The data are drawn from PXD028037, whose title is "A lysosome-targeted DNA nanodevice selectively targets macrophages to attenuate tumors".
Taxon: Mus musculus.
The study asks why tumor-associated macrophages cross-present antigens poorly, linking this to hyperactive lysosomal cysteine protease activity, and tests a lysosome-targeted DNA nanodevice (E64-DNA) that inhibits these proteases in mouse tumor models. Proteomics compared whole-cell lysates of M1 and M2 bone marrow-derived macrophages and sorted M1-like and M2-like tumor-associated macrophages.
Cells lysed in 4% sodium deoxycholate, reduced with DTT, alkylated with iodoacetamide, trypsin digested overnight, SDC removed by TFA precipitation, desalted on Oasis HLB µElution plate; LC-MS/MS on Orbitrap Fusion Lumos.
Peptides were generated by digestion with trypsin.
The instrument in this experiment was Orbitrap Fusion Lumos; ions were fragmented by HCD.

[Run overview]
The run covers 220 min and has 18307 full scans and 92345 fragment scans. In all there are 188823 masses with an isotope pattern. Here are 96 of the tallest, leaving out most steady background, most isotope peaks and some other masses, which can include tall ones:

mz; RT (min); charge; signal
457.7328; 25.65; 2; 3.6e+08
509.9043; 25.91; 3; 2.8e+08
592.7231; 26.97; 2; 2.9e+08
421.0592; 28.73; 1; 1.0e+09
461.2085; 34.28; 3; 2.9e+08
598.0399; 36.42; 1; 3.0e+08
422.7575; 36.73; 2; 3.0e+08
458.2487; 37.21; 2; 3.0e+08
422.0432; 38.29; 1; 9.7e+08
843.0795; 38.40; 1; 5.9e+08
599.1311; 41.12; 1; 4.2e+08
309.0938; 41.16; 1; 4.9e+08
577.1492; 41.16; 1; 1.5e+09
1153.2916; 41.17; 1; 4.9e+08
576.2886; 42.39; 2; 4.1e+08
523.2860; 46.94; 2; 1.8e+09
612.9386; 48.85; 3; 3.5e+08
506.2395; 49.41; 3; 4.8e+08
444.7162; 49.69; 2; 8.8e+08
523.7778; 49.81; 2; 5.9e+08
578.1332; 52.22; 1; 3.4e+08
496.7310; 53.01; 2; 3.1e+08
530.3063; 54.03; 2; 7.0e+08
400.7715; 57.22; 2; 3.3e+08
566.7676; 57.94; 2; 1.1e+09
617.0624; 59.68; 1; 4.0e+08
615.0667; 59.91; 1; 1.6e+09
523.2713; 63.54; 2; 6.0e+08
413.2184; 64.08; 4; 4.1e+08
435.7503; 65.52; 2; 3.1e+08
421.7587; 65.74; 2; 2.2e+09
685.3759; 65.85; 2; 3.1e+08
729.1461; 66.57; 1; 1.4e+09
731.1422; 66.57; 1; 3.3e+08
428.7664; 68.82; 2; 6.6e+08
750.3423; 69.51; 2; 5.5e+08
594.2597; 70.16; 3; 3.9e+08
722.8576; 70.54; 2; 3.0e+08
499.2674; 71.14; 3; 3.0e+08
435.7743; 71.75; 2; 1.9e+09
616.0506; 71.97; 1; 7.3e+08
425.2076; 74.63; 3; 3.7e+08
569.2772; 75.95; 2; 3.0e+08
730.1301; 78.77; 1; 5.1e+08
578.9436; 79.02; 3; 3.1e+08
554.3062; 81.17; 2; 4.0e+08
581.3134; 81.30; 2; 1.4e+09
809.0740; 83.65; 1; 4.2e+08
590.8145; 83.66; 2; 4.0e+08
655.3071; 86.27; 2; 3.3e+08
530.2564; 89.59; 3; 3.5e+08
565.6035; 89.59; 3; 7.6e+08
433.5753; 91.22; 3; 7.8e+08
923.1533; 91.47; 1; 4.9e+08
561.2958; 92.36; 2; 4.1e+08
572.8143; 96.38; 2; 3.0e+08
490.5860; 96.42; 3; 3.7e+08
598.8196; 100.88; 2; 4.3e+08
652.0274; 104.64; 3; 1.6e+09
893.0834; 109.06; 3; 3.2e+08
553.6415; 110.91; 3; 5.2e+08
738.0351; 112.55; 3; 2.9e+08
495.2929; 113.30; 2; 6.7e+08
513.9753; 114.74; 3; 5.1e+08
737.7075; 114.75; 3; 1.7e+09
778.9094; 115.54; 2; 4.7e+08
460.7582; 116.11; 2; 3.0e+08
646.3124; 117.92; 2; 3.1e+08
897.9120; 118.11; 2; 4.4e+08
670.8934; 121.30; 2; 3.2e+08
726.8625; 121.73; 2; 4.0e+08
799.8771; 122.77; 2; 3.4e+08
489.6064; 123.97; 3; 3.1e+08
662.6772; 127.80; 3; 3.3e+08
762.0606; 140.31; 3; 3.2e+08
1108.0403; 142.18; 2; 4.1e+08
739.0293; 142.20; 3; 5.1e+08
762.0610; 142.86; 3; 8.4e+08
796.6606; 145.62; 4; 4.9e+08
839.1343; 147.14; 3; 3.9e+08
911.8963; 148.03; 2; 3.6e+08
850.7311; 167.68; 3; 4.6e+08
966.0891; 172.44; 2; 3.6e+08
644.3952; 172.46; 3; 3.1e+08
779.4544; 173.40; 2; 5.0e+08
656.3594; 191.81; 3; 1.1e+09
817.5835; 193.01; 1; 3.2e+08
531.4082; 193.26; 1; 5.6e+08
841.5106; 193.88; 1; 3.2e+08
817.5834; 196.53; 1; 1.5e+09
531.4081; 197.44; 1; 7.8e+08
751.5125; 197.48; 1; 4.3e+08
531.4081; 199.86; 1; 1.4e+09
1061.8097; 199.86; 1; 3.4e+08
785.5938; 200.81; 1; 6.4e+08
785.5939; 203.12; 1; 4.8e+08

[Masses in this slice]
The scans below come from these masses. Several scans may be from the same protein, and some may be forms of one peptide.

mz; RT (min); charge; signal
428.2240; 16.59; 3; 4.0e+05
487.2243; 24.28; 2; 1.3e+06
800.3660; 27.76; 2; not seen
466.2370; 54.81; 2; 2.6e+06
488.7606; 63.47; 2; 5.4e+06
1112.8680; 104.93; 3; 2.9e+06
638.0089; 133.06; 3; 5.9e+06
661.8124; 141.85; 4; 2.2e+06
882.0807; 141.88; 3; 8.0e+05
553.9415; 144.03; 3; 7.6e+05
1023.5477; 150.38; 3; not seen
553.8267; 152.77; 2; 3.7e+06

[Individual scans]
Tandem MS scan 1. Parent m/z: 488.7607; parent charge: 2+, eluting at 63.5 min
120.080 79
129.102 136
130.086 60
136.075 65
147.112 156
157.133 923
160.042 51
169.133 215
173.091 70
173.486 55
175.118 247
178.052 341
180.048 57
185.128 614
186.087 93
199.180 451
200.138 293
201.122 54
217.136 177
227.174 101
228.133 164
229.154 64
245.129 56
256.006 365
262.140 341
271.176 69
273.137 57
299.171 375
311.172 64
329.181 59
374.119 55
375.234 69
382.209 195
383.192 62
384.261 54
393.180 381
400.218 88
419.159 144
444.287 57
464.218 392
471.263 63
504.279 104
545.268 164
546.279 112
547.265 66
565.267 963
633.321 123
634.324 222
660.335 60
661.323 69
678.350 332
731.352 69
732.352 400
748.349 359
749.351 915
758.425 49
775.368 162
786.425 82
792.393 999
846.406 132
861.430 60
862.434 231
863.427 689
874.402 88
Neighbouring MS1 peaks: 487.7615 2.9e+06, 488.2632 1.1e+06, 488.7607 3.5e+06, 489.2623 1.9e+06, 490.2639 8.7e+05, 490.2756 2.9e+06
Top candidate: LANITAMDK
Confidence: 99%
Not ruled out: -
From: Caspase-1 (Casp1, P29452)
Fragment ions: y1-H2O at 129.102, y1-NH3 at 130.086, y1 at 147.112, a2 at 157.133, internal TA at 173.091, b2 at 185.128, internal AN at 186.087, internal NI-CO at 200.138, internal NI at 228.133, y2 at 262.140, a3 at 271.176, b3 at 299.171, internal NIT-H2O at 311.172, internal NIT at 329.181, y3 at 393.180, internal ANIT at 400.218, internal TAMD at 419.159, y4 at 464.218, y5 at 565.267, y6-H2O at 660.335, y6-NH3 at 661.323, y6 at 678.350, y7-NH3 at 775.368, y7 at 792.393, y8-NH3 at 846.406, y8 at 863.427

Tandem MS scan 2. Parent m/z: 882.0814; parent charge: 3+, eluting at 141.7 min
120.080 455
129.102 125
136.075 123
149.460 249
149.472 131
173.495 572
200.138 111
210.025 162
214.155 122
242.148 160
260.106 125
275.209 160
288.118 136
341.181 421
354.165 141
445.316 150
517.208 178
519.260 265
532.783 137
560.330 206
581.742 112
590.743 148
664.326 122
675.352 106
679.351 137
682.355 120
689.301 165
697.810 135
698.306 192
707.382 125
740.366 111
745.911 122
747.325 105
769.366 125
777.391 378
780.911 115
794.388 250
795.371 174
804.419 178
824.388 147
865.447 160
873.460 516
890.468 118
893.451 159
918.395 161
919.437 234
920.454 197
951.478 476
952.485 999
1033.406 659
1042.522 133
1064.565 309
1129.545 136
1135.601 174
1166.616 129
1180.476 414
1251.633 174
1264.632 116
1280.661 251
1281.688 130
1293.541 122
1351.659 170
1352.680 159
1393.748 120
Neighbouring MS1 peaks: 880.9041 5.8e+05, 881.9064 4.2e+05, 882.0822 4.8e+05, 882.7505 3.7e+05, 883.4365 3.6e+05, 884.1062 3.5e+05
Top candidate: DSVRDSEEDFLTDAIFEDDGIKK
Confidence: 99%
Not ruled out: -
From: Caspase-1 (Casp1, P29452)
Fragment ions: imm(F) at 120.080, y1-H2O at 129.102, y2 at 275.209, internal TDA at 288.118, y4 at 445.316, b9(2+) at 517.208, y9(2+) at 532.783, b10-H2O(2+) at 581.742, b10(2+) at 590.743, b12-NH3(2+) at 689.301, b12(2+) at 697.810, b12(2+) isotope at 698.306, y7 at 804.419, y16-H2O(2+) at 919.437, y8 at 951.478, b9 at 1033.406, y9 at 1064.565, y10 at 1135.601, b10 at 1180.476, y12 at 1351.659

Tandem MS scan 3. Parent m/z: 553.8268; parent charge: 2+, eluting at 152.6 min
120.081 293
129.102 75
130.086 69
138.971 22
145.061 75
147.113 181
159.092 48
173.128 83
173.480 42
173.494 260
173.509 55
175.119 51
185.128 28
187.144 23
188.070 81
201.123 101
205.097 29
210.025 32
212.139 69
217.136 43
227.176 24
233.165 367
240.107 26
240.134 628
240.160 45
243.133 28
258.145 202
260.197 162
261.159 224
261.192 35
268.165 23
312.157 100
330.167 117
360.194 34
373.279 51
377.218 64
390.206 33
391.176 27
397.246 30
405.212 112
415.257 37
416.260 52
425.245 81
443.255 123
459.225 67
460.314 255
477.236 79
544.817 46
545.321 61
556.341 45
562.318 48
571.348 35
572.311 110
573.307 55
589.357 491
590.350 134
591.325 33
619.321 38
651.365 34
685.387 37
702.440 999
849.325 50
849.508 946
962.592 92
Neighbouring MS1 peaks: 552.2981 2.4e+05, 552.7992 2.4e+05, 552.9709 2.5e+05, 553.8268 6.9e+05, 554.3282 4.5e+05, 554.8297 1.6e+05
Top candidate: GSLFIESLIK
Confidence: 99%
Not ruled out: -
From: Caspase-1 (Casp1, P29452)
Fragment ions: imm(F) at 120.081, y1-H2O at 129.102, y1-NH3 at 130.086, b2 at 145.061, y1 at 147.113, internal SL-CO at 173.128, internal SL at 201.123, internal LI at 227.176, internal LF-CO at 233.165, b3-H2O at 240.134, internal IE at 243.133, b3 at 258.145, y2 at 260.197, internal LF at 261.159, internal IES-H2O at 312.157, internal IES at 330.167, y3 at 373.279, a4 at 377.218, internal FIE at 390.206, b4 at 405.212, y4 at 460.314, internal FIES at 477.236, precursor-H2O(2+) at 544.817, precursor-H2O(2+) isotope at 545.321, y5-H2O at 571.348, y5 at 589.357, y6 at 702.440, y7 at 849.508, y8 at 962.592

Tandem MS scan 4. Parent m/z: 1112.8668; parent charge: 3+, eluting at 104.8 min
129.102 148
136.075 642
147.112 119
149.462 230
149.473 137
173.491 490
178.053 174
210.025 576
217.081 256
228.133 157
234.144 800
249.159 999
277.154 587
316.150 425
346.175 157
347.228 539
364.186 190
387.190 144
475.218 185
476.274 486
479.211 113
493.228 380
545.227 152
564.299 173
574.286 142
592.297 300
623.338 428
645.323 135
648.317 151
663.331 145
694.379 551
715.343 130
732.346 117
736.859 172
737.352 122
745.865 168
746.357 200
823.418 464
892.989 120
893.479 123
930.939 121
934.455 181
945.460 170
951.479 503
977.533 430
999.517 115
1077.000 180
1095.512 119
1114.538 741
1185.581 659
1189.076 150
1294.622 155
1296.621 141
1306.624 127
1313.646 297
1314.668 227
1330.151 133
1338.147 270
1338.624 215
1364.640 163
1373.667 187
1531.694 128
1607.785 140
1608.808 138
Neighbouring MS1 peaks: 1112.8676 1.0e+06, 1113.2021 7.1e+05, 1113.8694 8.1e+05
Top candidate: YLSEVASGENKQTTVSNSQQAYQEAFEISK
Confidence: 99%
Not ruled out: -
From: 14-3-3 protein beta/alpha (Ywhab, Q9CQV8)
Fragment ions: y1-H2O at 129.102, imm(Y) at 136.075, y1 at 147.112, internal SE at 217.081, y2 at 234.144, a2 at 249.159, b2 at 277.154, internal SEV at 316.150, b3-H2O at 346.175, y3 at 347.228, b3 at 364.186, b4-H2O at 475.218, y4 at 476.274, b4 at 493.228, a5 at 564.299, b5-H2O at 574.286, b5 at 592.297, y5 at 623.338, b6-H2O at 645.323, y11-H2O(2+) at 648.317, b6 at 663.331, y6 at 694.379, b14-H2O(2+) at 745.865, b14-NH3(2+) at 746.357, y7 at 823.418, y8-NH3 at 934.455, y8 at 951.479, y9 at 1114.538, y10 at 1185.581, b12 at 1306.624, y11 at 1313.646, y25-NH3(2+) at 1364.640, b15 at 1607.785

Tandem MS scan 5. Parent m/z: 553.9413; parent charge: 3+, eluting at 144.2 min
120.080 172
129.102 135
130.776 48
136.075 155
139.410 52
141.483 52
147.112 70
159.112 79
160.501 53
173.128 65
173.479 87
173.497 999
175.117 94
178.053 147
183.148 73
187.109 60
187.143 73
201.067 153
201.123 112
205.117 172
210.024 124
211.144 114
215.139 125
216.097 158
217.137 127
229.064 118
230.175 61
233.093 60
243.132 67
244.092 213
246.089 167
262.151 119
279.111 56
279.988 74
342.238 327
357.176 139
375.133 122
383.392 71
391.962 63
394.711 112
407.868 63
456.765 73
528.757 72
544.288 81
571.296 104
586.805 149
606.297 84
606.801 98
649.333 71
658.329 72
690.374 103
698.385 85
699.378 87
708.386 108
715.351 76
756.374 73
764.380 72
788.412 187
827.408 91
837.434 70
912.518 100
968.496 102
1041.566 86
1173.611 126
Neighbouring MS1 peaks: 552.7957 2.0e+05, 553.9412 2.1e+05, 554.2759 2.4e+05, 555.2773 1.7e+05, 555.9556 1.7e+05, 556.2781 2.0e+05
Top candidate: MNEIMETLKDHLSV
Confidence: 99%
Not ruled out: -
From: BRCA2 and CDKN1A-interacting protein (Bccip, Q9CWI3)
Fragment ions: y2-H2O at 187.109, y2 at 205.117, b2-NH3 at 229.064, b2 at 246.089, b3 at 375.133, y8(2+) at 456.765, y10(2+) at 586.805, y6 at 698.385, y13-NH3(2+) at 756.374, y8 at 912.518, y9 at 1041.566

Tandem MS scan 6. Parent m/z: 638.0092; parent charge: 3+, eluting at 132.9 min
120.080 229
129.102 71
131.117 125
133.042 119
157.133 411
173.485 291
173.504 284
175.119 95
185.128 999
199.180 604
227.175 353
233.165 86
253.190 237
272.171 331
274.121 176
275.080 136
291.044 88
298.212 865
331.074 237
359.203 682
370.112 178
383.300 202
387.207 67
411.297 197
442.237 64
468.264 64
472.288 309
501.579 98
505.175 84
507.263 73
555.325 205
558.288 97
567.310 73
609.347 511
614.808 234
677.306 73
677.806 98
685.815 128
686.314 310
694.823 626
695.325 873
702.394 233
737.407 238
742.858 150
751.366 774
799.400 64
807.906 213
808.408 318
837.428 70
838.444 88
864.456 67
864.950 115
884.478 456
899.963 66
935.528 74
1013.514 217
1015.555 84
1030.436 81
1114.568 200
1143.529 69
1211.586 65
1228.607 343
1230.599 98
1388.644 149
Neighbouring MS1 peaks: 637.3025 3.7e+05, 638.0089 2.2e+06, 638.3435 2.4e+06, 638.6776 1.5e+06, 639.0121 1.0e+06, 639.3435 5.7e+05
Top candidate: LALIIC(cam)NTEFQHLSPR
Confidence: 99%
Not ruled out: -
From: Caspase-1 (Casp1, P29452)
Fragment ions: imm(F) at 120.080, imm(C(cam)) at 133.042, a2 at 157.133, y1 at 175.119, b2 at 185.128, internal LI-CO at 199.180, internal LI at 227.175, y2 at 272.171, internal IC(cam) at 274.121, internal C(cam)N at 275.080, b3 at 298.212, y3 at 359.203, a4 at 383.300, internal IIC(cam) at 387.207, b4 at 411.297, y4 at 472.288, internal C(cam)NTE at 505.175, y8(2+) at 507.263, y5 at 609.347, y10(2+) at 614.808, y11-H2O(2+) at 685.815, y11-NH3(2+) at 686.314, y11(2+) at 694.823, y11(2+) isotope at 695.325, y6 at 737.407, y12-NH3(2+) at 742.858, y12(2+) at 751.366, y13-NH3(2+) at 799.400, y13(2+) at 807.906, y13(2+) isotope at 808.408, y14(2+) at 864.456, y14(2+) isotope at 864.950, y7 at 884.478, y15(2+) at 899.963, y8 at 1013.514, y9 at 1114.568, y10-NH3 at 1211.586, y10 at 1228.607, y11 at 1388.644

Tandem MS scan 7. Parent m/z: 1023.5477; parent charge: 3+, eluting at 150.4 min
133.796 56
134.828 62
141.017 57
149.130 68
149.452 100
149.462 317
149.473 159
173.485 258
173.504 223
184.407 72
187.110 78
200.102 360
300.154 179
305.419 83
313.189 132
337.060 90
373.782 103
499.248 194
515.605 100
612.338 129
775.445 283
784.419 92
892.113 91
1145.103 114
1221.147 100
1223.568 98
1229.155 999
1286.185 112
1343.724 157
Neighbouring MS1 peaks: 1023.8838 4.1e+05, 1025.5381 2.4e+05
Top candidate: AQIADLPAGSSGTILVELDEGQKPYLVQR
Confidence: 60%
Not ruled out: anything else, 40%
From: B-TFIID TATA-box binding protein associated factor 1 (Btaf1, E9QAE3), if the peptide is right
Fragment ions: b2 at 200.102, internal IAD at 300.154, b3 at 313.189, b5 at 499.248, b6 at 612.338, y6 at 775.445, y21(2+) at 1145.103, y23(2+) at 1229.155

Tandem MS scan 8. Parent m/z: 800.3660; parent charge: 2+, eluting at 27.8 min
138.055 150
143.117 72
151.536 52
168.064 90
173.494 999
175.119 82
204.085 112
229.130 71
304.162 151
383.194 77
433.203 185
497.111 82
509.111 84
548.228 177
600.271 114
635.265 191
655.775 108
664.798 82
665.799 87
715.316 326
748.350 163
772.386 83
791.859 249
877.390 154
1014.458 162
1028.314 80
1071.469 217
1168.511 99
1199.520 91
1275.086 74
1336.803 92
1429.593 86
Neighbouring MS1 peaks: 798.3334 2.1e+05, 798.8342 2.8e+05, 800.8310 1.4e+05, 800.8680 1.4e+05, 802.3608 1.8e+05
Top candidate: AVTEQGHELSN(deam)EER
Confidence: 99%
Not ruled out: -
From: 14-3-3 protein beta/alpha (Ywhab, Q9CQV8)
Fragment ions: a2 at 143.117, y1 at 175.119, y2 at 304.162, b4-H2O at 383.194, y3 at 433.203, y4 at 548.228, y10(2+) at 600.271, y5 at 635.265, y11-H2O(2+) at 655.775, y11(2+) at 664.798, y12(2+) at 715.316, y6 at 748.350, precursor-NH3(2+) at 791.859, y7 at 877.390, y8 at 1014.458, y9 at 1071.469, y10 at 1199.520

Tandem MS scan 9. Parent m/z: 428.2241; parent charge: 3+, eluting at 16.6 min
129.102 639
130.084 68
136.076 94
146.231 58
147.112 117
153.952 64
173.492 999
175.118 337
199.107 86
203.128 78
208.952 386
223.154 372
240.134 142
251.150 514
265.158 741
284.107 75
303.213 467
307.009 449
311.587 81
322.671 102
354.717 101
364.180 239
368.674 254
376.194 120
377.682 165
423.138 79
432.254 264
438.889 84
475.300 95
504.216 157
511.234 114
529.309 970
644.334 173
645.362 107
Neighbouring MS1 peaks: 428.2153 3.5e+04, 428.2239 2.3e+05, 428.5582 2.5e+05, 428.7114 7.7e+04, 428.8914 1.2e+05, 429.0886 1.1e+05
Top candidate: HLMEKDPEKR
Confidence: 99%
Not ruled out: -
From: Calcium/calmodulin-dependent protein kinase type 1 (Camk1, Q91YS8)
Fragment ions: y1 at 175.118, a2 at 223.154, b2 at 251.150, y4(2+) at 265.158, y2 at 303.213, y5(2+) at 322.671, b3-H2O at 364.180, b6-H2O(2+) at 368.674, b6(2+) at 377.682, y3 at 432.254, b4 at 511.234, y4 at 529.309, y5 at 644.334

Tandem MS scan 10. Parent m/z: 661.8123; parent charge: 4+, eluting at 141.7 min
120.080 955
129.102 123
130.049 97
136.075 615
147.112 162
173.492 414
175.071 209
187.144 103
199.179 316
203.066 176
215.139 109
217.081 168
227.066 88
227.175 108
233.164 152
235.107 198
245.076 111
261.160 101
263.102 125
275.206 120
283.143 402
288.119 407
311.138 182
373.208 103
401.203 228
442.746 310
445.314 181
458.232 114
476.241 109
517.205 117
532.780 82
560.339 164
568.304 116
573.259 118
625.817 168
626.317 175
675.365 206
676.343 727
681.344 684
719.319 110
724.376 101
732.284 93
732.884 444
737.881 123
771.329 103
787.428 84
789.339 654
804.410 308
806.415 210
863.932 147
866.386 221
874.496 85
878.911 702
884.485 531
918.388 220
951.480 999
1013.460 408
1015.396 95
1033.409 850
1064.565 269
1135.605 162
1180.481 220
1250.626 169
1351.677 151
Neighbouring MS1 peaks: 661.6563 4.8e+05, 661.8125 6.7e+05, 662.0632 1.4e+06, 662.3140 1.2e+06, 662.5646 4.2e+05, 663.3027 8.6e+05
The same neutral mass as scan 2, in a different charge state and at about the same time. The peaks in common include that scan's y2, y4, y7, y8, y9, y9(2+), y10 and y12.
Top candidate: DSVRDSEEDFLTDAIFEDDGIKK
Confidence: 99%
Not ruled out: -
From: Caspase-1 (Casp1, P29452)
Fragment ions: imm(F) at 120.080, y1-H2O at 129.102, y1 at 147.112, a2 at 175.071, internal LT-CO at 187.144, b2 at 203.066, internal LT at 215.139, internal SE at 217.081, internal ED-H2O at 227.066, internal FL-CO at 233.164, internal DF-CO at 235.107, internal ED at 245.076, internal FL at 261.160, internal DF at 263.102, y2 at 275.206, internal TDA at 288.119, internal LTDA at 401.203, y4 at 445.314, b4 at 458.232, y8(2+) at 476.241, b9(2+) at 517.205, y9(2+) at 532.780, y5 at 560.339, y10(2+) at 568.304, b5 at 573.259, y11(2+) at 625.817, y11(2+) isotope at 626.317, y6 at 675.365, y12(2+) at 676.343, y13-NH3(2+) at 724.376, y13(2+) at 732.884, b7-H2O at 771.329, b7 at 789.339, y7 at 804.410, y14(2+) at 806.415, y15(2+) at 863.932, b8 at 918.388, y8 at 951.480, b9-H2O at 1015.396, b9 at 1033.409, y9 at 1064.565, y10 at 1135.605, b10 at 1180.481, y11 at 1250.626, y12 at 1351.677

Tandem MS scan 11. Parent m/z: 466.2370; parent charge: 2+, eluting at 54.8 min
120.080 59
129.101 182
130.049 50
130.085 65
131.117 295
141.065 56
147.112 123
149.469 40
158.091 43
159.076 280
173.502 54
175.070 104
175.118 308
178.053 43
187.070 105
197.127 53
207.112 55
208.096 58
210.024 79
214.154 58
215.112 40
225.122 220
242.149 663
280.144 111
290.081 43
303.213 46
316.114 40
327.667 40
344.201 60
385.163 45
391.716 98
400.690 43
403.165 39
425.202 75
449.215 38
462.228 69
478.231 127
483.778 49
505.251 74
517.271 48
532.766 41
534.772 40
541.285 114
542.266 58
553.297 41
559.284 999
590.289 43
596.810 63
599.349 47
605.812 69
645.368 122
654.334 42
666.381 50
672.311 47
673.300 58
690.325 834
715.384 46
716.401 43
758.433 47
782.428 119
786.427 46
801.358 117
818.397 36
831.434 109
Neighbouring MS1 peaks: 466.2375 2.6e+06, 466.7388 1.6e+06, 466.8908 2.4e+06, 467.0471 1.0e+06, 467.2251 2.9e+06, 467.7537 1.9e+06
Top candidate: LQMPTADR
Confidence: 99%
Not ruled out: -
From: Caspase-1 (Casp1, P29452)
Fragment ions: y1-NH3 at 158.091, internal AD-CO at 159.076, y1 at 175.118, internal AD at 187.070, a2 at 214.154, b2-NH3 at 225.122, b2 at 242.149, y5(2+) at 280.144, y7-H2O(2+) at 400.690, y4 at 462.228, y5 at 559.284, y6-H2O at 672.311, y6-NH3 at 673.300, y6 at 690.325, y7-NH3 at 801.358

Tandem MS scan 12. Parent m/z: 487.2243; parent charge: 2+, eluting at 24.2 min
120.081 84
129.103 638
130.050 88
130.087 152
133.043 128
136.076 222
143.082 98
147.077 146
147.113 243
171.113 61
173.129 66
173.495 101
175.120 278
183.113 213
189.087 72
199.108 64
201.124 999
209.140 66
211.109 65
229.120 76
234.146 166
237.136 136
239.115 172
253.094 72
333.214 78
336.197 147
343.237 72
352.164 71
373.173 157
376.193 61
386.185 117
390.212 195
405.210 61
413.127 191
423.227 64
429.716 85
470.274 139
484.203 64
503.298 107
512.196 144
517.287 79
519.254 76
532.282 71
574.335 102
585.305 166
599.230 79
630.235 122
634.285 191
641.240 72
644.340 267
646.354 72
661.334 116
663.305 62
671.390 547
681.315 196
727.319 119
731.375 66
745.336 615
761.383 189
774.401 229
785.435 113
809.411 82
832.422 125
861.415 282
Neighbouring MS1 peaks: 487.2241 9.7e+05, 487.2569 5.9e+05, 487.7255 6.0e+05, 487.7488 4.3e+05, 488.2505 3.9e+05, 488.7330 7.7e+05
Top candidate: DLC(cam)DHVSK
Confidence: 99%
Not ruled out: -
From: Caspase-1 (Casp1, P29452)
Fragment ions: y1-H2O at 129.103, y1-NH3 at 130.087, imm(C(cam)) at 133.043, y1 at 147.113, a2 at 201.124, b2-H2O at 211.109, b2 at 229.120, y2 at 234.146, y3 at 333.214, internal DHV at 352.164, y6(2+) at 373.173, internal C(cam)DH at 413.127, y7(2+) at 429.716, y4 at 470.274, internal C(cam)DHV at 512.196, y5 at 585.305, b5 at 641.240, y6-H2O at 727.319, y6 at 745.336

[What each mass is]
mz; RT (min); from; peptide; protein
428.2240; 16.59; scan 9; HLMEKDPEKR; Camk1
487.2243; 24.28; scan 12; DLC(cam)DHVSK; Casp1
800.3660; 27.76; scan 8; AVTEQGHELSN(deam)EER; Ywhab
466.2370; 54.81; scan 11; LQMPTADR; Casp1
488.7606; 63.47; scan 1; LANITAMDK; Casp1
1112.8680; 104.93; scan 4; YLSEVASGENKQTTVSNSQQAYQEAFEISK; Ywhab
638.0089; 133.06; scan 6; LALIIC(cam)NTEFQHLSPR; Casp1
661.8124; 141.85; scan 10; DSVRDSEEDFLTDAIFEDDGIKK; Casp1
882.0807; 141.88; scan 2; DSVRDSEEDFLTDAIFEDDGIKK; Casp1
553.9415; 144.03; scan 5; MNEIMETLKDHLSV; Bccip
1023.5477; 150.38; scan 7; AQIADLPAGSSGTILVELDEGQKPYLVQR (uncertain); Btaf1, if the peptide is right
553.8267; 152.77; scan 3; GSLFIESLIK; Casp1

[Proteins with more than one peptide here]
- Scans 1, 2, 3, 6, 10, 11 and 12: 6 peptides of Caspase-1 (Casp1, P29452). These scans cover residues 45-53, 56-63, 163-178, 296-318, 344-353 and 382-389 of its 402 residues.
- Scans 4 and 8: 2 peptides of 14-3-3 protein beta/alpha (Ywhab, Q9CQV8). These scans cover residues 30-43 and 130-159 of its 246 residues.